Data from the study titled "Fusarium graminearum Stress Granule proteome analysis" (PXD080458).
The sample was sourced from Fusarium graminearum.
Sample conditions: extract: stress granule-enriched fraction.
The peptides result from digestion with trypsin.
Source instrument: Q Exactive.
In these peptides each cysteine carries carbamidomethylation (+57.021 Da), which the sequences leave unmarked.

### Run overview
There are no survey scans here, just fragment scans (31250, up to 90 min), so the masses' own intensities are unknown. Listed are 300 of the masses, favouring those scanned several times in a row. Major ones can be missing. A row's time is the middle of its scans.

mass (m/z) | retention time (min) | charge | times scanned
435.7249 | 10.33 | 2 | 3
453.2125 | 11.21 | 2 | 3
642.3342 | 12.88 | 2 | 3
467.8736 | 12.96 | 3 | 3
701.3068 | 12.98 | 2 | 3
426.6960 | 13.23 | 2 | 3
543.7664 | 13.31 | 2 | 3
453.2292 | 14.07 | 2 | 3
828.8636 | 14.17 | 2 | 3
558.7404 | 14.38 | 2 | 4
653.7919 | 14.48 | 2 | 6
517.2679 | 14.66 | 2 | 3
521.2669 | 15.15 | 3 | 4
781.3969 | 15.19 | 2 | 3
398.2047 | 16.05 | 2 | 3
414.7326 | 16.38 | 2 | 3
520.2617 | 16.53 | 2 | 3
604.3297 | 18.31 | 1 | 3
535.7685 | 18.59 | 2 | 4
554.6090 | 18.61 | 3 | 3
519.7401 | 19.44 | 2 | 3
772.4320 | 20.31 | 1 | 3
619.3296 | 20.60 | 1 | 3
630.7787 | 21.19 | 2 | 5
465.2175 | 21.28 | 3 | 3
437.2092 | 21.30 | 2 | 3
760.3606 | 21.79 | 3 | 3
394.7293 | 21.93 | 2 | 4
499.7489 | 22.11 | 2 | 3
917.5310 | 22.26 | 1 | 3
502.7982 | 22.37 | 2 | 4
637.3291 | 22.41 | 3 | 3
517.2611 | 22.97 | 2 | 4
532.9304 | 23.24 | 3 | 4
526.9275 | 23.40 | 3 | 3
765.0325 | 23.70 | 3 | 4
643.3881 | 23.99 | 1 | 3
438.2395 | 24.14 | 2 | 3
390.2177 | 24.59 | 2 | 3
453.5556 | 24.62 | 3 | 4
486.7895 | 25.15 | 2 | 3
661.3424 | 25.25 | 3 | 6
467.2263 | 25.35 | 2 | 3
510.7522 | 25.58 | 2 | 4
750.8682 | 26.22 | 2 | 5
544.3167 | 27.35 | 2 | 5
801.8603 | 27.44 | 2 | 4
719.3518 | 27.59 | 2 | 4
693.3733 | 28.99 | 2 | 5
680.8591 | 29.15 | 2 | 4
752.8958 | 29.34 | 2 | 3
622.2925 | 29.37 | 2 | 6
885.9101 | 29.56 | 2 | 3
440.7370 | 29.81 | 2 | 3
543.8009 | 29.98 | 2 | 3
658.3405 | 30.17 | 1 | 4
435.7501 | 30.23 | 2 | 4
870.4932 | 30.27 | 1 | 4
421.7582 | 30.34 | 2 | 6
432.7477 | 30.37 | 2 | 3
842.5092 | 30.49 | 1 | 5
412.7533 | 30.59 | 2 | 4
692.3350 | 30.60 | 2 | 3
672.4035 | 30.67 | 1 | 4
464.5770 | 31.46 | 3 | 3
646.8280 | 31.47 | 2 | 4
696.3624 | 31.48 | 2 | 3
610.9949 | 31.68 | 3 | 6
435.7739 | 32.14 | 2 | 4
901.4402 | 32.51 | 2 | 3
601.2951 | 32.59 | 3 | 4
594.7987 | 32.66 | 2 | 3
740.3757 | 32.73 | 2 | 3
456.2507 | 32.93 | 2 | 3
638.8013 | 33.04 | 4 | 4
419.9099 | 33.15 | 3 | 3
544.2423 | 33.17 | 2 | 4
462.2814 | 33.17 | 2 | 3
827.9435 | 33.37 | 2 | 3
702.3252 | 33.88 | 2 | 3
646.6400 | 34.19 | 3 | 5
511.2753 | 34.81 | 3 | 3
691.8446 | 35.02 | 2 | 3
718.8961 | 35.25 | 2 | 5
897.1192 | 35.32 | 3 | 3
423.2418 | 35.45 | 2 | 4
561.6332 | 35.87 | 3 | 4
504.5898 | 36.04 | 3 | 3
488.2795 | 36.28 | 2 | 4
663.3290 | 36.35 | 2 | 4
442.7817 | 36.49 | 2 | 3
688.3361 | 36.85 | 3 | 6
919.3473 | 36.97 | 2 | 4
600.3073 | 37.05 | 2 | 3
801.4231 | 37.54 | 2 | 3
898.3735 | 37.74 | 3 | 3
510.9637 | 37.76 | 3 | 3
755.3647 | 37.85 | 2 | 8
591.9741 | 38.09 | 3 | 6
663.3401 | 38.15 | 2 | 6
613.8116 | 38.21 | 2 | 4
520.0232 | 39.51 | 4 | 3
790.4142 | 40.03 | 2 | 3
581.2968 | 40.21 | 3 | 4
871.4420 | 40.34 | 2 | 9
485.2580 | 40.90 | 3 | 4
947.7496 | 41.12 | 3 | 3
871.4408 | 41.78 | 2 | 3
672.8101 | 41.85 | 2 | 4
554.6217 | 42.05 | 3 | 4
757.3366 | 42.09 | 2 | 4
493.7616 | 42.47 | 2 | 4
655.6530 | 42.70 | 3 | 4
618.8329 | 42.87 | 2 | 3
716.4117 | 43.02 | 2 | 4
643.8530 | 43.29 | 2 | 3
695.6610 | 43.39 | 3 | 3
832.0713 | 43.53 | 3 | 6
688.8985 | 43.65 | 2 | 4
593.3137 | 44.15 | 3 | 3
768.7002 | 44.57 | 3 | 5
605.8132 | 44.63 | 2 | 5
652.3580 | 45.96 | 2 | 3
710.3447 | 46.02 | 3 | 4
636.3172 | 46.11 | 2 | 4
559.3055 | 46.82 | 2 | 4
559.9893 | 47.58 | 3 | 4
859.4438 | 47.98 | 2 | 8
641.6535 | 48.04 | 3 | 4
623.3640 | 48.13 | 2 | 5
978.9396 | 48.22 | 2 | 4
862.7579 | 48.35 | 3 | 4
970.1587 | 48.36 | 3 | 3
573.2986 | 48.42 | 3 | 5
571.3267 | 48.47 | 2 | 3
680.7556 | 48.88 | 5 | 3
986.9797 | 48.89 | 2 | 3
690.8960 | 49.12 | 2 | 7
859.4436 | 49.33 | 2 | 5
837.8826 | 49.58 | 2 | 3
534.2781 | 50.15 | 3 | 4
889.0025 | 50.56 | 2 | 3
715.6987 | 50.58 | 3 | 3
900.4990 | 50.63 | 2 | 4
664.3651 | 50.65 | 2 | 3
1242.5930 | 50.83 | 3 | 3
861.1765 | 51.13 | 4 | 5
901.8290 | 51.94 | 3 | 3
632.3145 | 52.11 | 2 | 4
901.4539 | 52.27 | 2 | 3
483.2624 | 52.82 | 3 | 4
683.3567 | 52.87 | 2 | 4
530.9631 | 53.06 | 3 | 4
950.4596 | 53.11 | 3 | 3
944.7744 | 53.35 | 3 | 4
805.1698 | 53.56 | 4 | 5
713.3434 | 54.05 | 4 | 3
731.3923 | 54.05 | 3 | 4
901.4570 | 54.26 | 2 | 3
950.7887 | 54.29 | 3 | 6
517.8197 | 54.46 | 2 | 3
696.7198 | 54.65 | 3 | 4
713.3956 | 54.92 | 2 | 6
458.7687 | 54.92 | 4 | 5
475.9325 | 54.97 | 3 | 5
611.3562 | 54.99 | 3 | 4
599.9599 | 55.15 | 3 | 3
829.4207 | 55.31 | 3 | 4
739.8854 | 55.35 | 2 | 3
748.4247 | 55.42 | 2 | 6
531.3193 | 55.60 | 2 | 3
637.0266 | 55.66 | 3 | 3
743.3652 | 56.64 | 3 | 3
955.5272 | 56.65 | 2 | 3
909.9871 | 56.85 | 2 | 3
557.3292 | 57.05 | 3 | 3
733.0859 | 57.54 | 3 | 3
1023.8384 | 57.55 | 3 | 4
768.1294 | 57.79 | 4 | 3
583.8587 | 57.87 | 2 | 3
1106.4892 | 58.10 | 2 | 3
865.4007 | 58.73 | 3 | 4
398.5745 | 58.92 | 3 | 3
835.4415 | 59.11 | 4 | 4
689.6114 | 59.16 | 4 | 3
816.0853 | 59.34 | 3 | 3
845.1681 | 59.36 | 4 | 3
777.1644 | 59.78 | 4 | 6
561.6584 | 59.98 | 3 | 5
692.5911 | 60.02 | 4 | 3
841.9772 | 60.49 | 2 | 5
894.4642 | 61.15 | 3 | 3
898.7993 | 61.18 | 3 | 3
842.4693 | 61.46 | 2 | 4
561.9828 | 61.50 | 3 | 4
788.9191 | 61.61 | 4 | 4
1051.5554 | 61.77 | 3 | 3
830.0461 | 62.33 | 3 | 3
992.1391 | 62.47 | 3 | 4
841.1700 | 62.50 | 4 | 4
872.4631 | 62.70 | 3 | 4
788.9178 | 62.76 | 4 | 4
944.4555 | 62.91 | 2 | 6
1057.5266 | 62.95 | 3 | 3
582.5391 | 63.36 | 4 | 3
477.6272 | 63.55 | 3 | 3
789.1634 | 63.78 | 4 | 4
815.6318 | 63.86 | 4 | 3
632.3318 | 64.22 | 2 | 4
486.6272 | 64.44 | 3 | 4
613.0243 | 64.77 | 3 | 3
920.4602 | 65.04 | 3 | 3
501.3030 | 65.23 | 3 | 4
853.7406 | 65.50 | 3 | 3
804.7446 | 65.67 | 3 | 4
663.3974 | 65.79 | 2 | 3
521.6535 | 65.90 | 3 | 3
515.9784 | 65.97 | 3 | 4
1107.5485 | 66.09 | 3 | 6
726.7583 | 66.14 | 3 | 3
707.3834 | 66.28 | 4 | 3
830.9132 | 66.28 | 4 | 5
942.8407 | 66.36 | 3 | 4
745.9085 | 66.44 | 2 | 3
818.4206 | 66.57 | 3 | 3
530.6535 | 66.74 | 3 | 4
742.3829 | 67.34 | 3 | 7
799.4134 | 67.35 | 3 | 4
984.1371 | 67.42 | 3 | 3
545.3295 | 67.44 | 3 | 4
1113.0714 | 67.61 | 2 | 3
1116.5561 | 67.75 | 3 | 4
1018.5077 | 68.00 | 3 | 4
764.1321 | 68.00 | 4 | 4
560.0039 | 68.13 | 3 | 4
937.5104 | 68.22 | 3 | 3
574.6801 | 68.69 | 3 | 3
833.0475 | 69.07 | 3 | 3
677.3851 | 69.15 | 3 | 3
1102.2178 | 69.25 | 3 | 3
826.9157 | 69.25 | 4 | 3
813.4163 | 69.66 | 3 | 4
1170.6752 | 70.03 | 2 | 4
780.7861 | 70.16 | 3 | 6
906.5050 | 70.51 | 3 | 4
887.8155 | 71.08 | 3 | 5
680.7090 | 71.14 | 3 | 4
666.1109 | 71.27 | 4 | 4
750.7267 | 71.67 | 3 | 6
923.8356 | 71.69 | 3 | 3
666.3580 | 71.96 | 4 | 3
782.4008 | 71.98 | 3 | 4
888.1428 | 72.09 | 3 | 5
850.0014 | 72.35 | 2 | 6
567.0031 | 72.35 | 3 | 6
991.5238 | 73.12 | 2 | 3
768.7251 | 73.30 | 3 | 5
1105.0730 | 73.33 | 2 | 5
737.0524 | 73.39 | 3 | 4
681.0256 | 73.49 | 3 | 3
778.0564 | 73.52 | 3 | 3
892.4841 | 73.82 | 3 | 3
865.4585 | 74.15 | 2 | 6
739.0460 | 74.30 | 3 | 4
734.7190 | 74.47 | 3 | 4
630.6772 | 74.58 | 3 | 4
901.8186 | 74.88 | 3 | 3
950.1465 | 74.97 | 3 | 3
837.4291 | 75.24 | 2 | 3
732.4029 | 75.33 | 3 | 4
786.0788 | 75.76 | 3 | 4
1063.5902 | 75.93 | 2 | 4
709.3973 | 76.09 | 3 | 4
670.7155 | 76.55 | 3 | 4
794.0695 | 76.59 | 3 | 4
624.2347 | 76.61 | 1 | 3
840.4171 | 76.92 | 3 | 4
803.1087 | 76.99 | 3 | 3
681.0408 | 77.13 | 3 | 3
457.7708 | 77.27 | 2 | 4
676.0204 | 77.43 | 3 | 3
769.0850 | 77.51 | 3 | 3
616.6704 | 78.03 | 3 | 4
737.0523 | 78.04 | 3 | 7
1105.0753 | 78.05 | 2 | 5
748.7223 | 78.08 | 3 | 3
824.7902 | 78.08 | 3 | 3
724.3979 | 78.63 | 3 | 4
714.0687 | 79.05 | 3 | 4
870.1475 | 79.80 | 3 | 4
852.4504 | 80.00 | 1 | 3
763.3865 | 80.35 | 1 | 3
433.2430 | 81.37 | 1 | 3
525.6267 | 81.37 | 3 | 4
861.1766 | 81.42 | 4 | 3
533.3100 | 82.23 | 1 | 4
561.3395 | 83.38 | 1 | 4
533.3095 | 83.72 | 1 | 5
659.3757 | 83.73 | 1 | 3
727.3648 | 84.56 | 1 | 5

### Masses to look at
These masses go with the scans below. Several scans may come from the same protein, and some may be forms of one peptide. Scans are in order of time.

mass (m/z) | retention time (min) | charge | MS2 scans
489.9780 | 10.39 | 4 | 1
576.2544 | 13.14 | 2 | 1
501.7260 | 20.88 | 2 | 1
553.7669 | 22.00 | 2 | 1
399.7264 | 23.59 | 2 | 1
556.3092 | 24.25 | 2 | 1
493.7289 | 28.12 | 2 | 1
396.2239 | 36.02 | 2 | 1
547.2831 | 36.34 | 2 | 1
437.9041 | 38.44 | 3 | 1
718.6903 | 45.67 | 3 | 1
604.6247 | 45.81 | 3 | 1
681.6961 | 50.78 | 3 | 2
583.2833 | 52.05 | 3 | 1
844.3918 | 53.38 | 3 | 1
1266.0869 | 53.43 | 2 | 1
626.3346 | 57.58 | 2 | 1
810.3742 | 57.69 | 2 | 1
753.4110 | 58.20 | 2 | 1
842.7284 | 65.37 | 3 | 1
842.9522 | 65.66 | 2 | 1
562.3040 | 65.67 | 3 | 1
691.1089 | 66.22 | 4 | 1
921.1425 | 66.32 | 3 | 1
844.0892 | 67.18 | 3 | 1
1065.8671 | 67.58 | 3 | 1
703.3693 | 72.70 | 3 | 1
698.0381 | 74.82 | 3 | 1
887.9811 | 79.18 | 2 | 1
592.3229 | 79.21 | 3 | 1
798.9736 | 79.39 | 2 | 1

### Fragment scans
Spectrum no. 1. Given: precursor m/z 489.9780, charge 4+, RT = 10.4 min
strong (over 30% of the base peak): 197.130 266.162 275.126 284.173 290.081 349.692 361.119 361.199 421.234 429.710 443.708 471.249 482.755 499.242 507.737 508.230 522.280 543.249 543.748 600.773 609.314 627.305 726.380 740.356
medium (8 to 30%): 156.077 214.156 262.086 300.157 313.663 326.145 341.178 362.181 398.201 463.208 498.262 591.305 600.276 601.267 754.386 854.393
Sequence: QLHHQVCEANMSTHHK
Estimated confidence: 90%
Source protein: ELYS-like domain-containing protein (FUG_LOCUS562284, A0A2H3H9C9, Gibberella zeae)
Identified fragments: y5 609.314; b8-NH3(2+) 508.230; y2 284.173; b5-NH3 627.305; internal HH 275.126; y2-H2O 266.162; b6-NH3 726.380; internal CE 290.081; b8-H2O(2+) 507.737; b9-NH3(2+) 543.748; b10-NH3(2+) 600.773; y4 522.280; y6 740.356; b3-H2O 361.199; y3 421.234; b4-NH3 499.242; b7-NH3(2+) 443.708; internal CEA 361.119; b9-H2O(2+) 543.249; b5-H2O(2+) 313.663; internal STHH 463.208; y7 854.393; a2 214.156; b3-NH3 362.181; y5-H2O 591.305; internal CE-CO 262.086; b4-H2O 498.262; internal STH 326.145; b10-H2O(2+) 600.276

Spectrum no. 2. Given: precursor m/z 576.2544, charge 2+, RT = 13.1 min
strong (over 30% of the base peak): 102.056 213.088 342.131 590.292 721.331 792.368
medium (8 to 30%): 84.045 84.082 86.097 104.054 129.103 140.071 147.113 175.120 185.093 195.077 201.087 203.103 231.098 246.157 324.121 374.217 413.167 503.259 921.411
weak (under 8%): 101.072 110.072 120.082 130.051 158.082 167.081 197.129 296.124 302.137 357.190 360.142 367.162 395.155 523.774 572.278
Sequence: ETEAMSEQAR
Estimated confidence: 99%
Source protein: KOW domain-containing protein (FUG_LOCUS72889, A0A4E9DPH1, Gibberella zeae)
Identified fragments: y5 590.292; y6 721.331; y7 792.368; a1 102.056; b3-H2O 342.131; b2-H2O 213.088; y8 921.411; y1 175.120; a2 203.103; b4-H2O 413.167; y4 503.259; E-H2O immonium 84.045; y3 374.217; b2 231.098; internal EA 201.087; M immonium 104.054; y2 246.157; b3 360.142; y3-NH3 357.190; y5-H2O 572.278; Q immonium 101.072; internal TEA 302.137

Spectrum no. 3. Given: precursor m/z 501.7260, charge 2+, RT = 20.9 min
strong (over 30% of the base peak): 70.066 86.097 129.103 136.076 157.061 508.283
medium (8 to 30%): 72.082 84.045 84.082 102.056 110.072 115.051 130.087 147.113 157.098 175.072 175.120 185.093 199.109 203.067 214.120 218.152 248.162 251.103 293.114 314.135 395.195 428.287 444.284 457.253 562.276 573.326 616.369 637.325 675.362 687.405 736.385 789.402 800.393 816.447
Sequence: SDYELM[Oxidation]TK
Estimated confidence: 99%
Source protein: NADP-dependent oxidoreductase domain-containing protein (FUG_LOCUS145156, A0A4E9DQ27, Gibberella zeae)
Identified fragments: Y immonium 136.076; L/I immonium 86.097; y4 508.283; y1-H2O 129.103; b2 203.067; y1 147.113; a2 175.072; K-NH3 immonium 84.082; E immonium 102.056; y5-CH4SO 573.326; y5 637.325; y6 800.393; y1-NH3 130.087; y2 248.162; y4-CH4SO 444.284; y3 395.195; E-H2O immonium 84.045

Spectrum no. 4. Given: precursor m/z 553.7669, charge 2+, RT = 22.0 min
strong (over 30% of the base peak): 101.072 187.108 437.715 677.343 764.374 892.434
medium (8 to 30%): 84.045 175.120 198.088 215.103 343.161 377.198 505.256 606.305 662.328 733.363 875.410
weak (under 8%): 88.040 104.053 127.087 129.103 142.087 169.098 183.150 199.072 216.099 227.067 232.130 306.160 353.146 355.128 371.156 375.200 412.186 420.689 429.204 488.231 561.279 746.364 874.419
Sequence: DVQSATQAMR
Estimated confidence: 99%
Source protein: RRM domain-containing protein (FUG_LOCUS145434, A0A2H3FEJ9, Gibberella zeae)
Identified fragments: a2 187.108; y7 764.374; Q immonium 101.072; y8 892.434; y8-H2O(2+) 437.715; y6 677.343; y5 606.305; y1 175.120; Q-NH3 immonium 84.045; b2 215.103; y3 377.198; y8-NH3 875.410; y4 505.256; internal QS-H2O 198.088; b3 343.161; y2 306.160; y7-H2O 746.364; y8-H2O 874.419; internal QS 216.099; a1 88.040; y4-NH3 488.231; M immonium 104.053; b4-H2O 412.186
Probable second peptide in the scan: EDQATWAER/2 at m/z 553.25, with y3 375.200; y4 561.279; y5 662.328; y6 733.363

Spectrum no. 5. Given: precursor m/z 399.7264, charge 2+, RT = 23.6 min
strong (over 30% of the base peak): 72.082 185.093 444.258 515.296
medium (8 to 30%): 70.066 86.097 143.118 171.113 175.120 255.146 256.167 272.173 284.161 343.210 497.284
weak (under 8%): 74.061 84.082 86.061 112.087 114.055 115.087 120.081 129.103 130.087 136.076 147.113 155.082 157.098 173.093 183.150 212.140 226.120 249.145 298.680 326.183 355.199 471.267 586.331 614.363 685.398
Sequence: [Acetyl]-AAVATAPR
Estimated confidence: 99%
Source protein: RRM domain-containing protein (FUG_LOCUS145434, A0A2H3FEJ9, Gibberella zeae)
Identified fragments: V immonium 72.082; y5 515.296; b2 185.093; y4 444.258; internal AV-CO 143.118; y2-NH3 255.146; P immonium 70.066; b3 284.161; a3 256.167; internal AV 171.113; y5-H2O 497.284; y2 272.173; y1 175.120; y3 343.210; y6 614.363; b1 114.055; y3-NH3 326.183; y5-H2O(2+) 249.145; a1 86.061; y6-H2O(2+) 298.680; a2 157.098; b4 355.199; internal AT 173.093; R-NH3 immonium 112.087; internal AT-H2O 155.082; y7 685.398; T immonium 74.061

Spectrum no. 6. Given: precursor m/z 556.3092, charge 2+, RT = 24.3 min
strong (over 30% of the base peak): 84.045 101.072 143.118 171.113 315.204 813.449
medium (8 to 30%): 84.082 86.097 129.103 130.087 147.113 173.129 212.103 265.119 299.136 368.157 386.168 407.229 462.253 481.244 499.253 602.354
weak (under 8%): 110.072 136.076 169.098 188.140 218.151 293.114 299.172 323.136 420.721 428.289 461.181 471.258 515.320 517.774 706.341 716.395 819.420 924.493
Sequence: GLQPNSSLPAK
Estimated confidence: 99%
Source protein: RRM domain-containing protein (FUG_LOCUS145434, A0A2H3FEJ9, Gibberella zeae)
Identified fragments: Q immonium 101.072; y8 813.449; a2 143.118; y3 315.204; Q-NH3 immonium 84.045; b2 171.113; L/I immonium 86.097; y9-H2O(2+) 462.253; y1 147.113; y1-H2O 129.103; internal PNSS 386.168; K-NH3 immonium 84.082; y6 602.354; internal PN 212.103; internal PNSSL 499.253; y8(2+) 407.229; y1-NH3 130.087; internal PNS 299.136; y9(2+) 471.258; b3 299.172; y4 428.289; y7 716.395; y2 218.151; y5 515.320; internal PA 169.098

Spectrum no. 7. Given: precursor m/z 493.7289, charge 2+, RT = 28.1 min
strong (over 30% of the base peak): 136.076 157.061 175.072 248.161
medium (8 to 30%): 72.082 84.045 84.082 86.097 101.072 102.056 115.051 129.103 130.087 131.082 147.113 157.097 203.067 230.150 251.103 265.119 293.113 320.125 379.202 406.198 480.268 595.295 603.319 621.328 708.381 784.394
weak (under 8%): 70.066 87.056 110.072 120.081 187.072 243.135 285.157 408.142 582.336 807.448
Relative to scan 3, this peptide measures about 15.99 Da lighter. Shared peaks include that scan's b2, y1 and y2. Shifted by that mass: scan 3's y3 to 379.202, y5 to 621.328, y6 to 784.394.
Sequence: SDYELMTK
Estimated confidence: 99%
Source protein: NADP-dependent oxidoreductase domain-containing protein (FUG_LOCUS145156, A0A4E9DQ27, Gibberella zeae)
Identified fragments: Y immonium 136.076; a2 175.072; y2 248.161; b2 203.067; internal YE 293.113; y1-H2O 129.103; y6 784.394; y3 379.202; y5 621.328; y1 147.113; L/I immonium 86.097; internal YEL 406.198; E-H2O immonium 84.045; E immonium 102.056; K-NH3 immonium 84.082; y2-H2O 230.150; internal YE-CO 265.119; y1-NH3 130.087; y5-H2O 603.319; internal DYE 408.142; internal EL 243.135

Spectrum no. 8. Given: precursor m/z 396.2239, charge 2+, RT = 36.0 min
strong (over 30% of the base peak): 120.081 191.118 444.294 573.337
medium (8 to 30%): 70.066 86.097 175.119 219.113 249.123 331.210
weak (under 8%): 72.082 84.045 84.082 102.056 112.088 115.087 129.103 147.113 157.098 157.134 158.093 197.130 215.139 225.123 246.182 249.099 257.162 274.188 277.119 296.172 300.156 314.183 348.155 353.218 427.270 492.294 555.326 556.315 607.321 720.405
Sequence: AFELGVR
Estimated confidence: 99%
Source protein: NADP-dependent oxidoreductase domain-containing protein (FUG_LOCUS145156, A0A4E9DQ27, Gibberella zeae)
Identified fragments: F immonium 120.081; a2 191.118; y5 573.337; y4 444.294; b2 219.113; y3 331.210; y1 175.119; L/I immonium 86.097; internal FE-CO 249.123; internal FE 277.119; y5-H2O 555.326; y3-NH3 314.183; V immonium 72.082; internal GV-CO 129.103; y1-NH3 158.093; E immonium 102.056; b3 348.155; internal GV 157.098; y4-NH3 427.270; y2-NH3 257.162; y6 720.405; internal ELG 300.156; y5-NH3 556.315; R-NH3 immonium 112.088; y2 274.188; E-H2O immonium 84.045

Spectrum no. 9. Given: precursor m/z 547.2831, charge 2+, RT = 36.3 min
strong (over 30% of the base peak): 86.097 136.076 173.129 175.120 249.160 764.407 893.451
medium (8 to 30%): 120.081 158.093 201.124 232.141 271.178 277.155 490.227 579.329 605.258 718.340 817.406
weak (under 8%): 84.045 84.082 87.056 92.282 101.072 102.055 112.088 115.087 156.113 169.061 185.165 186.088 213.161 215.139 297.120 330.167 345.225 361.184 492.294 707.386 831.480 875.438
Sequence: SLEGQSFLGR
Estimated confidence: 99%
Source protein: RRM domain-containing protein (FUG_LOCUS145434, A0A2H3FEJ9, Gibberella zeae)
Identified fragments: a2 173.129; L/I immonium 86.097; y1 175.120; y8 893.451; y7 764.407; b2 201.124; y5 579.329; y1-NH3 158.093; y2 232.141; F immonium 120.081; y8-H2O 875.438; y4 492.294; y3 345.225; E immonium 102.055; y6 707.386; internal GQ 186.088; E-H2O immonium 84.045; Q immonium 101.072; R-NH3 immonium 112.088; b3 330.167

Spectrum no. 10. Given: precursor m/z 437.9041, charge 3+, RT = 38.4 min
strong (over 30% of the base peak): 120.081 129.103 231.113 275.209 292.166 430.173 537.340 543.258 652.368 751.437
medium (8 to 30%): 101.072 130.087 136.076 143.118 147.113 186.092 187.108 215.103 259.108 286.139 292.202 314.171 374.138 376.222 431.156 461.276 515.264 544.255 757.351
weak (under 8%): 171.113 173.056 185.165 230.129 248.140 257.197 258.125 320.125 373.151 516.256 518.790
Sequence: not identified

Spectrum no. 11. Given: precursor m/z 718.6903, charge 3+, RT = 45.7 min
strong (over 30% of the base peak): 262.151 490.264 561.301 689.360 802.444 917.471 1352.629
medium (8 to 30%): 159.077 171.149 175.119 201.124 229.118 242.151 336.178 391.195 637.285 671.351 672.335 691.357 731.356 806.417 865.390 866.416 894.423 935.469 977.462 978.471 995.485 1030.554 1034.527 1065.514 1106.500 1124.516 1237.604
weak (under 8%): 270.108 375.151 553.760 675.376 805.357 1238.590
Sequence: ASESLKDYTELDIQAVESR
Estimated confidence: 99%
Source protein: NADP-dependent oxidoreductase domain-containing protein (FUG_LOCUS145156, A0A4E9DQ27, Gibberella zeae)
Identified fragments: y6 689.360; y5 561.301; y8 917.471; y4 490.264; b12 1352.629; y7 802.444; y2 262.151; b10 1124.516; y6-NH3 672.335; y3 391.195; y6-H2O(2+) 336.178; b8 894.423; internal IQ 242.151; internal SL 201.124; internal LD 229.118; y6-H2O 671.351; b7 731.356; y9 1030.554; y1 175.119; b9-H2O 13C 978.471; b11 1237.604; b2 159.077; b10-H2O 1106.500; b9-H2O 977.462; b4 375.151; b3-H2O 270.108; b10-H2O(2+) 553.760

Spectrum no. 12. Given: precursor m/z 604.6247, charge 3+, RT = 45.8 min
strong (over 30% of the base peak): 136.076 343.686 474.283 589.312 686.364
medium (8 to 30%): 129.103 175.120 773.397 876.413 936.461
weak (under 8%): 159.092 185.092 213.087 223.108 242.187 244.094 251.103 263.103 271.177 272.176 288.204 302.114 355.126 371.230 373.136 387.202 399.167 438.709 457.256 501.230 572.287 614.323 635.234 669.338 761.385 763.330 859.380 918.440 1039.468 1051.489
Sequence: IKENEFDYSPDWIR
Estimated confidence: 98%
Source protein: NADP-dependent oxidoreductase domain-containing protein (FUG_LOCUS145156, A0A4E9DQ27, Gibberella zeae)
Identified fragments: y5 686.364; Y immonium 136.076; y3 474.283; y5(2+) 343.686; y4 589.312; b7 876.413; y6 773.397; y7 936.461; y1 175.120; internal YS 251.103; internal PDW 399.167; internal PD 213.087; y8 1051.489; b8 1039.468; y5-NH3 669.338; b6 761.385; internal EN 244.094; W immonium 159.092; y2 288.204; internal SP 185.092; internal ENE-H2O 355.126; y6(2+) 387.202; internal ENE 373.136; internal KENE 501.230; b7(2+) 438.709; b7-NH3 859.380; b2 242.187; b3 371.230; y4-NH3 572.287; internal FD 263.103; internal YS-CO 223.108; y2-NH3 271.177; y3-NH3 457.256; internal DW 302.114

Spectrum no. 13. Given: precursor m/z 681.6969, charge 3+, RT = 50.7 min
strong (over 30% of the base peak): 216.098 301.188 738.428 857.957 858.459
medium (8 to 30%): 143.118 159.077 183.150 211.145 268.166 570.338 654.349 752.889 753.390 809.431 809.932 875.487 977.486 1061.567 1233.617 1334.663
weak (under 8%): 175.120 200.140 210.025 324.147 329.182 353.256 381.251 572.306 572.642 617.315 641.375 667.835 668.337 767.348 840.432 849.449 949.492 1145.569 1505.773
Sequence: TGGIPLGLTGDWHPAPQGLR
Estimated confidence: 99%
Source protein: NADP-dependent oxidoreductase domain-containing protein (FUG_LOCUS145156, A0A4E9DQ27, Gibberella zeae)
Identified fragments: y7 738.428; b3 216.098; y8-NH3 858.459; a4 301.188; y16(2+) 857.957; y14(2+) 13C 753.390; y14(2+) 752.889; internal IP-CO 183.150; y5 570.338; y8 875.487; internal GIP 268.166; b2 159.077; y9 1061.567; y15(2+) 13C 809.932; y12 1334.663; y15(2+) 809.431; y11 1233.617; internal IP 211.145; y12(2+) 13C 668.337; b4 329.182; y12(2+) 667.835; y1 175.120; y6 641.375; y16-NH3(2+) 849.449; internal WH 324.147; internal GIPL 381.251; y11(2+) 617.315

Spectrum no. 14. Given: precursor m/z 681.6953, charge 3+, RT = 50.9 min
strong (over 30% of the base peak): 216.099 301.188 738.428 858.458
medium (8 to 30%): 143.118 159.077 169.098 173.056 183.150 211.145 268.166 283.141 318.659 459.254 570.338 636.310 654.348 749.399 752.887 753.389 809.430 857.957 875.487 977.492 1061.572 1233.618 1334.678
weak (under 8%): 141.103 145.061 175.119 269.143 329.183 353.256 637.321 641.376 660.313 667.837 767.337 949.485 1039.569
Same precursor as scan 13 and at about the same time. The peaks in common include scan 13's y7, y8, y9, y11, y12(2+), y14(2+), y15(2+) and y16(2+).
Sequence: TGGIPLGLTGDWHPAPQGLR
Estimated confidence: 99%
Source protein: NADP-dependent oxidoreductase domain-containing protein (FUG_LOCUS145156, A0A4E9DQ27, Gibberella zeae)
Identified fragments: y7 738.428; b3 216.099; y8-NH3 858.458; a4 301.188; y16(2+) 857.957; y14(2+) 13C 753.389; y14(2+) 752.887; internal GD 173.056; internal GIP 268.166; internal IP-CO 183.150; y5 570.338; y8 875.487; internal PA 169.098; b2 159.077; y9 1061.572; internal PQG 283.141; y15(2+) 809.430; y11 1233.618; internal IP 211.145; internal GD-CO 145.061; internal PA-CO 141.103; y1 175.119; y12(2+) 667.837; b4 329.183; y6 641.376

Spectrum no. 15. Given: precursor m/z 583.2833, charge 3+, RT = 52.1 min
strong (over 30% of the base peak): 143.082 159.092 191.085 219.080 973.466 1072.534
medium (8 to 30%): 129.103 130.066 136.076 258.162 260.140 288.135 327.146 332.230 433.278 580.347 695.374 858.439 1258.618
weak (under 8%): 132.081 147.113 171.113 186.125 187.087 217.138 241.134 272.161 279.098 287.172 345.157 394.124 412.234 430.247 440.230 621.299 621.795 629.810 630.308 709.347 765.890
Sequence: SMLGTWVDYDFTGKK
Estimated confidence: 99%
Source protein: NADP-dependent oxidoreductase domain-containing protein (FUG_LOCUS145156, A0A4E9DQ27, Gibberella zeae)
Identified fragments: a2 191.085; y8 973.466; W immonium 159.092; y9 1072.534; b2 219.080; y7 858.439; y5 580.347; internal GTW-H2O 327.146; y6 695.374; y4 433.278; y1-H2O 129.103; y3 332.230; y10 1258.618; internal TW 288.135; internal TW-CO 260.140; Y immonium 136.076; internal GK 186.125; internal GTW 345.157; internal LGT 272.161; y10(2+) 13C 630.308; y1 147.113; internal LG 171.113; internal TGK 287.172; internal DYD 394.124; internal DY 279.098; y10-NH3(2+) 13C 621.795; y10(2+) 629.810; y10-NH3(2+) 621.299

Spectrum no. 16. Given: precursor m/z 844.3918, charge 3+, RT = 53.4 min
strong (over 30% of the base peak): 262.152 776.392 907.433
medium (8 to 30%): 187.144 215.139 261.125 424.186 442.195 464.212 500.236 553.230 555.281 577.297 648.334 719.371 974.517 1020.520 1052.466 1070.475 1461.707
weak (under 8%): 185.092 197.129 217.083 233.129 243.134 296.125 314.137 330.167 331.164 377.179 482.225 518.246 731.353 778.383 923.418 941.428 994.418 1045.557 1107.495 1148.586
Sequence: TIDTSPYYEPSEQLMGAALSDSR
Estimated confidence: 99%
Source protein: NADP-dependent oxidoreductase domain-containing protein (FUG_LOCUS145156, A0A4E9DQ27, Gibberella zeae)
Identified fragments: y8 776.392; y9 907.433; y2 262.152; y6 648.334; internal PSEQ 442.195; a2 187.144; y5 577.297; internal PYYE 553.230; y10 1020.520; y4 464.212; y7 719.371; y14 1461.707; b2 215.139; b9 1070.475; internal PY 261.125; internal PYY 424.186; internal PSEQL 555.281; b9-H2O 1052.466; b5-H2O 500.236; internal PY-CO 233.129; internal DT 217.083; y11 1148.586; b3 330.167; internal EPS 314.137; y14(2+) 731.353; b8-H2O 923.418; b5 518.246; y3 377.179; internal EPS-H2O 296.125; b8 941.428; internal SP 185.092; b2-H2O 197.129

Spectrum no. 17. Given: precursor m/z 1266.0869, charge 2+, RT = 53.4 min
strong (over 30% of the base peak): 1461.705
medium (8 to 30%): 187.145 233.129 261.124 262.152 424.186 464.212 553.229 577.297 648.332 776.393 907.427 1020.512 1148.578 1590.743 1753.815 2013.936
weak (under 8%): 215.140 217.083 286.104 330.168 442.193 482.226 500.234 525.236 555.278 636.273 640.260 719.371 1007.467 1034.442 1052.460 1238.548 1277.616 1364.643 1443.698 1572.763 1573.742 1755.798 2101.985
The same neutral mass as scan 16, at another charge and at about the same time. Recurring here: that scan's y5, y6, y7, y8, y9, y10, y11 and y14.
Sequence: TIDTSPYYEPSEQLMGAALSDSR
Estimated confidence: 99%
Source protein: NADP-dependent oxidoreductase domain-containing protein (FUG_LOCUS145156, A0A4E9DQ27, Gibberella zeae)
Identified fragments: y14 1461.705; y18 2013.936; y15 1590.743; y2 262.152; y8 776.393; internal PYYE 553.229; y9 907.427; y16 1753.815; y6 648.332; internal PY 261.124; a2 187.145; y10 1020.512; y4 464.212; y11 1148.578; internal PYY 424.186; y5 577.297; internal PY-CO 233.129; y18(2+) 1007.467; b5-H2O 500.234; b3 330.168; b2 215.140; y14-H2O 1443.698; y7 719.371; y15-NH3 1573.742; b15 1755.798; b9-H2O 1052.460; y12 1277.616; y13 1364.643; internal PSEQL 555.278; internal DT 217.083; internal PSEQ 442.193

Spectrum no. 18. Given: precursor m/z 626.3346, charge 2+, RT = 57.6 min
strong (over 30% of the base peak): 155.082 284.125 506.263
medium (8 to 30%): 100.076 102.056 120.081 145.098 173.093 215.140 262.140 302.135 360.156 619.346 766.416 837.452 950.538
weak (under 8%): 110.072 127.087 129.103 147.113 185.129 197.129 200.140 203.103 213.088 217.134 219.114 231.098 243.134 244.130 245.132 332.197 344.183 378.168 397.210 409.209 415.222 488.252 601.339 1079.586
Sequence: ATELAFLPFDK
Estimated confidence: 99%
Source protein: ELYS-like domain-containing protein (FUG_LOCUS562284, A0A2H3H9C9, Gibberella zeae)
Identified fragments: y4 506.263; b3-H2O 284.125; b2-H2O 155.082; y7 837.452; y6 766.416; y2 262.140; internal PFD 360.156; E immonium 102.056; y5 619.346; F immonium 120.081; a2 145.098; b2 173.093; b3 302.135; y8 950.538; internal EL-CO 215.140; y3 409.209; internal LAF 332.197; y1 147.113; internal TE 231.098; internal EL 243.134; y1-H2O 129.103; b4 415.222; y9 1079.586; y4-H2O 488.252; internal AF 219.114; internal PF-CO 217.134; internal TEL 344.183; internal PF 245.132; internal TE-CO 203.103; y2-H2O 244.130; b4-H2O 397.210; internal LA 185.129; y5-H2O 601.339; internal TE-H2O 213.088

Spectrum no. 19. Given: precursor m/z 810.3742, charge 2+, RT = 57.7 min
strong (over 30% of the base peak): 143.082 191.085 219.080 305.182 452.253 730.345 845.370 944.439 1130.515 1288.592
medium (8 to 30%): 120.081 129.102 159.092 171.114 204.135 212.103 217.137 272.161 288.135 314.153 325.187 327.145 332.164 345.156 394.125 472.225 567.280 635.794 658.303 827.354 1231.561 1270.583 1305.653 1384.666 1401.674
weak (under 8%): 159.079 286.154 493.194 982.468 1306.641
Against scan 15, the neutral mass is about 128.09 Da lighter. The peaks in common include scan 15's b2. Moved by the same mass: scan 15's y3 to 204.135 (y2 here), y4 to 305.182 (y3 here), y5 to 452.253 (y4 here), y6 to 567.280 (y5 here), y7 to 730.345 (y6 here).
Sequence: SMLGTWVDYDFTGK
Estimated confidence: 99%
Source protein: NADP-dependent oxidoreductase domain-containing protein (FUG_LOCUS145156, A0A4E9DQ27, Gibberella zeae)
Identified fragments: b2 219.080; a2 191.085; y7 845.370; y8 944.439; y11 1288.592; y9 1130.515; y6 730.345; y4 452.253; y3 305.182; y5 567.280; y2 204.135; W immonium 159.092; y10 1231.561; y11-H2O 1270.583; y12 1401.674; y11-H2O(2+) 635.794; F immonium 120.081; internal DYD 394.125; b6-H2O 658.303; internal GTW-H2O 327.145; internal TW 288.135; b3-H2O 314.153; y1-H2O 129.102; internal LGT 272.161; b5-H2O 472.225; y7-H2O 827.354; b3 332.164; internal GTW 345.156; internal LG 171.114; internal VDYD 493.194; internal GT 159.079; internal WV 286.154

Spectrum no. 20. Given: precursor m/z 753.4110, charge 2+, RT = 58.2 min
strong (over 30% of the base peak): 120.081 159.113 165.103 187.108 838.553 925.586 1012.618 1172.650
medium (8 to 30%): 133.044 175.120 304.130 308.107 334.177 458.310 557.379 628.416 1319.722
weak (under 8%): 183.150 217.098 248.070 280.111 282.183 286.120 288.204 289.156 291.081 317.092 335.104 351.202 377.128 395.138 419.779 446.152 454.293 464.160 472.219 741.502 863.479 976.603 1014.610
Sequence: SVFCSSPLAVGLLR
Estimated confidence: 99%
Source protein: NADP-dependent oxidoreductase domain-containing protein (FUG_LOCUS145156, A0A4E9DQ27, Gibberella zeae)
Identified fragments: y8 838.553; y10 1012.618; F immonium 120.081; y9 925.586; y11 1172.650; a2 159.113; b2 187.108; internal FC 308.107; y4 458.310; y12 1319.722; y6 628.416; b3 334.177; y5 557.379; y1 175.120; C(cam) immonium 133.044; internal FC-CO 280.111; y7 741.502; internal CSS-H2O 317.092; y8(2+) 419.779; y2 288.204; internal CSS 335.104; internal FCS 395.138; internal FCS-H2O 377.128; internal CS 248.070; internal PLA 282.183; y9-H2O(2+) 454.293

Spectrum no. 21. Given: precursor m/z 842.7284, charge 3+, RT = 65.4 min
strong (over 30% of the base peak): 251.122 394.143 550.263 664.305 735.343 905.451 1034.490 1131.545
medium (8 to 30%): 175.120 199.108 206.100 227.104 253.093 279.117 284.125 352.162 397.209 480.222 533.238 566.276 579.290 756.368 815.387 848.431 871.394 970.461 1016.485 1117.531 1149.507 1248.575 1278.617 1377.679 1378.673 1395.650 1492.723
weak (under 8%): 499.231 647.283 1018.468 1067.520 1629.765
Sequence: MFDYLNLHDVFPEGLANPYDR
Estimated confidence: 99%
Source protein: ELYS-like domain-containing protein (FUG_LOCUS562284, A0A2H3H9C9, Gibberella zeae)
Identified fragments: y10 1131.545; y8 905.451; y6 735.343; a2 251.122; y4 550.263; y5 664.305; b8 1034.490; b3 394.143; b10 1248.575; b11 1395.650; y1 175.120; internal PEG 284.125; b9 1149.507; y11 1278.617; y10(2+) 566.276; internal PE 227.104; y13 1492.723; y7 848.431; internal PE-CO 199.108; y12 13C 1378.673; y14(2+) 815.387; internal HD 253.093; y12 1377.679; internal PEGL 397.209; b2 279.117; internal HDV 352.162; internal NLHD 480.222; y4-NH3 533.238; y14 1629.765; internal HDVF 499.231; y5-NH3 647.283

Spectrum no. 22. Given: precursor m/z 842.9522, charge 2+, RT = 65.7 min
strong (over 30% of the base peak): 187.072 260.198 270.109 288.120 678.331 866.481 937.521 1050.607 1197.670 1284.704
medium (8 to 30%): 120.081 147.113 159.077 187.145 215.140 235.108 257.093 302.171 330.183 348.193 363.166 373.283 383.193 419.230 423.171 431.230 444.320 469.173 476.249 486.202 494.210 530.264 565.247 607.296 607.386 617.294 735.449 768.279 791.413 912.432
Sequence: GETLSFLAMQYAIIK
Estimated confidence: 99%
Source protein: NADP-dependent oxidoreductase domain-containing protein (FUG_LOCUS145156, A0A4E9DQ27, Gibberella zeae)
Identified fragments: y8 937.521; b3 288.120; b3-H2O 270.109; y9 1050.607; y11 1284.704; b2 187.072; y7 866.481; y10 1197.670; y2 260.198; y4 444.320; internal AMQY 494.210; y6 735.449; internal TL-CO 187.145; y1 147.113; internal LSF 348.193; y5 607.386; y3 373.283; internal SF 235.108; b4-H2O 383.193; F immonium 120.081; internal TL 215.140; b6-H2O 617.294; a2 159.077; internal MQY 423.171; internal QYA 363.166; internal SFLA 419.230; internal TLS 302.171; internal LSF-H2O 330.183; internal QYAI 476.249

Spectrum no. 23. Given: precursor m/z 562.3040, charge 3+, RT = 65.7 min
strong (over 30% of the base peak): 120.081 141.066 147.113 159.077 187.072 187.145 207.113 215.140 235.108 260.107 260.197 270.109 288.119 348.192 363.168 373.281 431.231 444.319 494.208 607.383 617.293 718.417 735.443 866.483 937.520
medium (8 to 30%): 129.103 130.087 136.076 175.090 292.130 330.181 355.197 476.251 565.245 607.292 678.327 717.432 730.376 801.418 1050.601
Same neutral mass as scan 22, in a different charge state and at about the same time. Shared peaks include scan 22's y2, y3, y4, y5, y6, y7, y8 and y9.
Sequence: GETLSFLAMQYAIIK
Estimated confidence: 99%
Source protein: NADP-dependent oxidoreductase domain-containing protein (FUG_LOCUS145156, A0A4E9DQ27, Gibberella zeae)
Identified fragments: y5 607.383; a2 159.077; y7 866.483; y8 937.520; y6 735.443; b2 187.072; internal LSF 348.192; internal SF 235.108; y2 260.197; y3(2+) 187.145; F immonium 120.081; internal SF-CO 207.113; y1 147.113; y4 444.319; y6-NH3 718.417; internal AMQY 494.208; internal QYA 363.168; internal MQ 260.107; y3 373.281; b3-H2O 270.109; b3 288.119; internal TL 215.140; b6-H2O 617.293; y1-NH3 130.087; Y immonium 136.076; internal QYAI 476.251; y1-H2O 129.103; b8-H2O 801.418; internal LSF-H2O 330.181; y9 1050.601; b7-H2O 730.376; internal QY 292.130

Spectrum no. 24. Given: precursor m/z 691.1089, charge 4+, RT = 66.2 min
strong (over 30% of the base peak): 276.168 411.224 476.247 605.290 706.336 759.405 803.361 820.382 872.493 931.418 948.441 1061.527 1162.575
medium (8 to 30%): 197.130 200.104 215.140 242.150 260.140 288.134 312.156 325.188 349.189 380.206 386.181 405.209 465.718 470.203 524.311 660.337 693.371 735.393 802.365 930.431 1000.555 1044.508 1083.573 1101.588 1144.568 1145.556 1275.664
Sequence: YGKPVDVIQTWAQLTLQNTEAETR
Estimated confidence: 99%
Source protein: NADP-dependent oxidoreductase domain-containing protein (FUG_LOCUS145156, A0A4E9DQ27, Gibberella zeae)
Identified fragments: y7 820.382; b7 759.405; y8 948.441; y4 476.247; y5 605.290; y2 276.168; y6 706.336; y10 1162.575; y8-NH3 931.418; b8 872.493; y9 1061.527; y7-NH3 803.361; internal PVDV 411.224; b6 660.337; internal PVD 312.156; internal AQ 200.104; internal IQ 242.150; y10-NH3 1145.556; y11 1275.664; y7-H2O 802.365; y3 405.209; b10 1101.588; y8-H2O 930.431; b3 349.189; internal TW 288.134; internal TW-CO 260.140; b9 1000.555; internal PV 197.130; internal WAQ 386.181; internal PVDVI 524.311; internal LT 215.140; y9-NH3 1044.508; b10-H2O 1083.573; b7(2+) 380.206; y8-H2O(2+) 465.718; y10-H2O 1144.568

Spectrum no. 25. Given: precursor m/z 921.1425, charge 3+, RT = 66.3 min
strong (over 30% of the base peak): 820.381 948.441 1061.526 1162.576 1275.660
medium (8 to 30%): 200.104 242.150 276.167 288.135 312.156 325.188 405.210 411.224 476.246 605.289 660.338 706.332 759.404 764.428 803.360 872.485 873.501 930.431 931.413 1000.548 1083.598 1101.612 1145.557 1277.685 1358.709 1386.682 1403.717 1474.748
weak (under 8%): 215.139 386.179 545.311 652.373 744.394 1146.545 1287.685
Same neutral mass as scan 24, in a different charge state and at about the same time. The peaks in common include scan 24's y4, y5, y6, y7, y8, y9, y10 and y11.
Sequence: YGKPVDVIQTWAQLTLQNTEAETR
Estimated confidence: 99%
Source protein: NADP-dependent oxidoreductase domain-containing protein (FUG_LOCUS145156, A0A4E9DQ27, Gibberella zeae)
Identified fragments: y10 1162.576; y8 948.441; y9 1061.526; y7 820.381; y11 1275.660; y13 1474.748; y2 276.167; y4 476.246; y6 706.332; b7 759.404; y12 1403.717; b8 872.485; y8-NH3 931.413; b10 1101.612; internal PVDV 411.224; b9 1000.548; y5 605.289; internal PVD 312.156; y10-NH3 1145.557; y12-NH3 1386.682; internal IQ 242.150; y8-H2O 930.431; internal TW 288.135; b6 660.338; y7-NH3 803.360; internal AQ 200.104; b10-H2O 1083.598; b12 1358.709; y3 405.210; b5 545.311; internal LT 215.139; b11 1287.685

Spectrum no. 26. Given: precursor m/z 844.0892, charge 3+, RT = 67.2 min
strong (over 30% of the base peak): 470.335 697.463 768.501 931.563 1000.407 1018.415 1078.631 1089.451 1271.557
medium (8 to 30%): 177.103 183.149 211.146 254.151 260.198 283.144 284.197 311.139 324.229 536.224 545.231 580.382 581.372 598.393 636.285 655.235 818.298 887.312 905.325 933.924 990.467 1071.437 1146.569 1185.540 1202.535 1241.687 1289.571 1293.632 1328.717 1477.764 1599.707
Sequence: SAEDHDYSIALSYFYAVQPILK
Estimated confidence: 99%
Source protein: ELYS-like domain-containing protein (FUG_LOCUS562284, A0A2H3H9C9, Gibberella zeae)
Identified fragments: y4 470.335; b10 1089.451; y8 931.563; y7 768.501; b12-H2O 1271.557; y9 1078.631; b9 1018.415; b9-H2O 1000.407; y6 697.463; b8 905.325; y5-NH3 581.372; y2 260.198; b8-H2O 887.312; b11 1202.535; internal YF-CO 283.144; b7 818.298; b12 1289.571; b10(2+) 545.231; b6 655.235; internal PI 211.146; y11 1328.717; internal YF 311.139; b12-H2O(2+) 636.285; internal PIL 324.229; y5 598.393; y10 1241.687; b10-H2O(2+) 536.224; b10-H2O 1071.437; internal PI-CO 183.149; b14 1599.707

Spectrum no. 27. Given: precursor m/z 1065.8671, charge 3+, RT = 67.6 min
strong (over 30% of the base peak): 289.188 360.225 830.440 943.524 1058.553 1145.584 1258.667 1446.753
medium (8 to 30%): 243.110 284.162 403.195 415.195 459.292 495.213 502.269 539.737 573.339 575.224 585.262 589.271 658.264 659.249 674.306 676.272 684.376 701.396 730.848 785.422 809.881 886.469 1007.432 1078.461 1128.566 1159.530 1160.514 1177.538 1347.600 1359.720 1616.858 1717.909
Sequence: ATQNCTPSFAVSTITGISTLSDLEQNVAAAK
Estimated confidence: 99%
Source protein: NADP-dependent oxidoreductase domain-containing protein (FUG_LOCUS145156, A0A4E9DQ27, Gibberella zeae)
Identified fragments: y11 1145.584; y14 1446.753; y4 360.225; y10 1058.553; y8 830.440; y12 1258.667; y9 943.524; y3 289.188; b10 1078.461; y13 1359.720; y6 573.339; y7 701.396; b6 676.272; y17 1717.909; b11 1177.538; b5 575.224; y16 1616.858; b4 415.195; b9 1007.432; internal PSFAV 502.269; b13-H2O 1347.600; b6-H2O 658.264; y5 459.292; y11-NH3 1128.566; b6-NH3 659.249; b11-H2O 1159.530; internal QN 243.110; b11-NH3 1160.514; y7-NH3 684.376

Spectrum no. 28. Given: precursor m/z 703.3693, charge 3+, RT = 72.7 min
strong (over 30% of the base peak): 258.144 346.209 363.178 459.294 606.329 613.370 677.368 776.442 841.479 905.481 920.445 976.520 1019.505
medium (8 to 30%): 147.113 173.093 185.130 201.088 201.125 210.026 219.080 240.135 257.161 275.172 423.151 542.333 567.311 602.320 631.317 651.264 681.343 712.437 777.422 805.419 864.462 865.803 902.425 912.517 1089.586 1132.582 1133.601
Sequence: VGISGYDIDVLAEVAM[Oxidation]LAQK
Estimated confidence: 99%
Source protein: NADP-dependent oxidoreductase domain-containing protein (FUG_LOCUS145156, A0A4E9DQ27, Gibberella zeae)
Identified fragments: y6 677.368; b9 920.445; y8 905.481; y9 976.520; y6-CH4SO 613.370; y7 776.442; b10 1019.505; y4 459.294; y5 606.329; y8-CH4SO 841.479; y2-NH3 258.144; y3 346.209; a8 777.422; y1 147.113; y9-CH4SO 912.517; y2 275.172; b11 1132.582; y7-CH4SO 712.437; y10 1089.586; internal SGYD 423.151; b9-H2O 902.425; y5-CH4SO 542.333; y2-H2O 257.161; internal AM[Oxidation] 219.080; internal LA 185.130; b8 805.419; internal AE-CO 173.093; internal IS 201.125; internal AE 201.088

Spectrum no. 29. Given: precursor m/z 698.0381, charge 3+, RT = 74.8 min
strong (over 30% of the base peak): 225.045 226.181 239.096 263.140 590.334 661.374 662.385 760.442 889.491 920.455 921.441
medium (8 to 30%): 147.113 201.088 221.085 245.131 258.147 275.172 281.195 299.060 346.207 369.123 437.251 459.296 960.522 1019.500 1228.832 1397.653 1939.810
Against scan 28, the neutral mass is about 15.99 Da lighter. The peaks in common include scan 28's b10, y1, y2, y3 and y4. Moved by the same mass: scan 28's y5 to 590.334, y6 to 661.374, y7 to 760.442, y8 to 889.491, y9 to 960.522.
Sequence: VGISGYDIDVLAEVAMLAQK
Estimated confidence: 99%
Source protein: NADP-dependent oxidoreductase domain-containing protein (FUG_LOCUS145156, A0A4E9DQ27, Gibberella zeae)
Identified fragments: y5 590.334; y6 661.374; y8 889.491; y7 760.442; y2 275.172; y4 459.296; y3 346.207; b10 1019.500; y9 960.522; y2-NH3 258.147; y1 147.113

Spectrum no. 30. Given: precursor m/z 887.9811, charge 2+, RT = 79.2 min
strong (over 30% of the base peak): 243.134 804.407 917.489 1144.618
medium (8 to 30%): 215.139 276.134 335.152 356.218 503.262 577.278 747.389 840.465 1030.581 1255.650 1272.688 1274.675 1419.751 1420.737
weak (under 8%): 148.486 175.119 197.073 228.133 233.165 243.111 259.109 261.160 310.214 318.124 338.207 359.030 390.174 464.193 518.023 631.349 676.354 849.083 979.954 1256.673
Sequence: ELLFQNLIGAVLECR
Estimated confidence: 99%
Source protein: ELYS-like domain-containing protein (FUG_LOCUS562284, A0A2H3H9C9, Gibberella zeae)
Identified fragments: y7 804.407; y8 917.489; b2 243.134; y10 1144.618; y11 1272.688; a2 215.139; y9 1030.581; y2 335.152; y12 1419.751; y4 577.278; b3 356.218; internal FQ 276.134; y11-NH3 1255.650; b7-H2O 840.465; y6 747.389; internal LFQN 503.262; y5 676.354; y1 175.119; b3-H2O 338.207; y3 464.193; internal QN 243.111; y2-NH3 318.124; b5 631.349; internal LF-CO 233.165; internal LF 261.160; internal NL 228.133

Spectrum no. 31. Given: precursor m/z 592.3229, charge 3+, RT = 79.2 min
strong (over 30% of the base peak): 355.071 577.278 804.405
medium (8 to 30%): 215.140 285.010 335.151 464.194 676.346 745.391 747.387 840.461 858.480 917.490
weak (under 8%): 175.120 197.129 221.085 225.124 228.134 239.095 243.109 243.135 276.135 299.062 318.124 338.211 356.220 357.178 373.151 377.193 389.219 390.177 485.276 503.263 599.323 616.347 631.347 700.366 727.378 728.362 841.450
Same neutral mass as scan 30, at another charge and at about the same time. Shared peaks include that scan's y1, y2, y3, y4, y5, y6, y7 and y8.
Sequence: ELLFQNLIGAVLECR
Estimated confidence: 99%
Source protein: ELYS-like domain-containing protein (FUG_LOCUS562284, A0A2H3H9C9, Gibberella zeae)
Identified fragments: y7 804.405; y4 577.278; y8 917.490; y3 464.194; y2 335.151; y5 676.346; a2 215.140; b6 745.391; y6 747.387; b7-H2O 840.461; b7 858.480; b2 243.135; internal FQN 390.177; internal LFQN 503.263; b7-NH3 841.450; b6-H2O 727.378; internal FQ 276.135; internal NL 228.134; b6-NH3 728.362; y2-NH3 318.124; y1 175.120; b3-H2O 338.211; internal QN 243.109; b3 356.220; b4-H2O 485.276; b5 631.347; internal LFQ 389.219; b2-H2O 225.124

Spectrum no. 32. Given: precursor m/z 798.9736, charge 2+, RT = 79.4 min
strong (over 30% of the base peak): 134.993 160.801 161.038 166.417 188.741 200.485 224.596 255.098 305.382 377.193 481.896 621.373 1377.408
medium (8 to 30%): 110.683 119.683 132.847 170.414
Sequence: LQHAERIKSFIVR
Estimated confidence: 60%
Source protein: Uncharacterized protein (FUG_LOCUS431667, A0A4U9F9T4, Gibberella zeae), if the peptide is right
Identified fragments: y5 621.373

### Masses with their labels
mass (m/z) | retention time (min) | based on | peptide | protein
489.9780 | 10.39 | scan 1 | QLHHQVCEANMSTHHK | ELYS-like domain-containing protein (A0A2H3H9C9)
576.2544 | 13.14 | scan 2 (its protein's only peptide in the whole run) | ETEAMSEQAR | KOW domain-containing protein (A0A4E9DPH1) (rests on one peptide)
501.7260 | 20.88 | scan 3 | SDYELM[Oxidation]TK | NADP-dependent oxidoreductase domain-containing protein (A0A4E9DQ27)
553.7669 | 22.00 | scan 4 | DVQSATQAMR | RRM domain-containing protein (A0A2H3FEJ9)
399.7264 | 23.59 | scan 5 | [Acetyl]-AAVATAPR | RRM domain-containing protein (A0A2H3FEJ9)
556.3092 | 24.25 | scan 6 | GLQPNSSLPAK | RRM domain-containing protein (A0A2H3FEJ9)
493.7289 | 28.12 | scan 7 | SDYELMTK | NADP-dependent oxidoreductase domain-containing protein (A0A4E9DQ27)
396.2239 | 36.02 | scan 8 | AFELGVR | NADP-dependent oxidoreductase domain-containing protein (A0A4E9DQ27)
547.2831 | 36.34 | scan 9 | SLEGQSFLGR | RRM domain-containing protein (A0A2H3FEJ9)
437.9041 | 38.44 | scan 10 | not assigned | -
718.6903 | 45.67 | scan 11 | ASESLKDYTELDIQAVESR | NADP-dependent oxidoreductase domain-containing protein (A0A4E9DQ27)
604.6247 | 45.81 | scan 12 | IKENEFDYSPDWIR | NADP-dependent oxidoreductase domain-containing protein (A0A4E9DQ27)
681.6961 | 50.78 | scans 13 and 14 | TGGIPLGLTGDWHPAPQGLR | NADP-dependent oxidoreductase domain-containing protein (A0A4E9DQ27)
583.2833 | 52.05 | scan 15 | SMLGTWVDYDFTGKK | NADP-dependent oxidoreductase domain-containing protein (A0A4E9DQ27)
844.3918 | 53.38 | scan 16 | TIDTSPYYEPSEQLMGAALSDSR | NADP-dependent oxidoreductase domain-containing protein (A0A4E9DQ27)
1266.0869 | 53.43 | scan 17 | TIDTSPYYEPSEQLMGAALSDSR | NADP-dependent oxidoreductase domain-containing protein (A0A4E9DQ27)
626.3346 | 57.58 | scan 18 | ATELAFLPFDK | ELYS-like domain-containing protein (A0A2H3H9C9)
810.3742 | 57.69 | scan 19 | SMLGTWVDYDFTGK | NADP-dependent oxidoreductase domain-containing protein (A0A4E9DQ27)
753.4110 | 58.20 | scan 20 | SVFCSSPLAVGLLR | NADP-dependent oxidoreductase domain-containing protein (A0A4E9DQ27)
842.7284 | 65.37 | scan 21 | MFDYLNLHDVFPEGLANPYDR | ELYS-like domain-containing protein (A0A2H3H9C9)
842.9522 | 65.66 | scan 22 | GETLSFLAMQYAIIK | NADP-dependent oxidoreductase domain-containing protein (A0A4E9DQ27)
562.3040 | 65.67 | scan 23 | GETLSFLAMQYAIIK | NADP-dependent oxidoreductase domain-containing protein (A0A4E9DQ27)
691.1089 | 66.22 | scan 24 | YGKPVDVIQTWAQLTLQNTEAETR | NADP-dependent oxidoreductase domain-containing protein (A0A4E9DQ27)
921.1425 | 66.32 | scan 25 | YGKPVDVIQTWAQLTLQNTEAETR | NADP-dependent oxidoreductase domain-containing protein (A0A4E9DQ27)
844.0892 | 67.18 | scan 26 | SAEDHDYSIALSYFYAVQPILK | ELYS-like domain-containing protein (A0A2H3H9C9)
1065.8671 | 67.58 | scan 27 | ATQNCTPSFAVSTITGISTLSDLEQNVAAAK | NADP-dependent oxidoreductase domain-containing protein (A0A4E9DQ27)
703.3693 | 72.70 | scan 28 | VGISGYDIDVLAEVAM[Oxidation]LAQK | NADP-dependent oxidoreductase domain-containing protein (A0A4E9DQ27)
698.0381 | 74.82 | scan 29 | VGISGYDIDVLAEVAMLAQK | NADP-dependent oxidoreductase domain-containing protein (A0A4E9DQ27)
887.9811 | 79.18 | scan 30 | ELLFQNLIGAVLECR | ELYS-like domain-containing protein (A0A2H3H9C9)
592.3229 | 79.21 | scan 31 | ELLFQNLIGAVLECR | ELYS-like domain-containing protein (A0A2H3H9C9)
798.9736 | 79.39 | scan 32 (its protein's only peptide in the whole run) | LQHAERIKSFIVR (uncertain) | Uncharacterized protein (A0A4U9F9T4), if the peptide is right (rests on one peptide)

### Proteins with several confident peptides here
- Scans 1, 18, 21, 26, 30 and 31: 5 peptides of ELYS-like domain-containing protein (FUG_LOCUS562284, A0A2H3H9C9, Gibberella zeae). These scans cover residues 1-21, 65-80, 156-177, 210-224 and 232-242 of its 305 residues.
- Scans 3, 7, 8, 11, 12, 13, 14, 15, 16, 17, 19, 20, 22, 23, 24, 25, 27, 28 and 29: 13 peptides of NADP-dependent oxidoreductase domain-containing protein (FUG_LOCUS145156, A0A4E9DQ27, Gibberella zeae). These scans cover residues 294-323, 331-338, 342-355, 405-424, 426-449, 461-494, 510-555, 563-581 and 590-604 of its 607 residues.
- Scans 4, 5, 6 and 9: 4 peptides of RRM domain-containing protein (FUG_LOCUS145434, A0A2H3FEJ9, Gibberella zeae). These scans cover residues 2-20 and 80-99 of its 202 residues.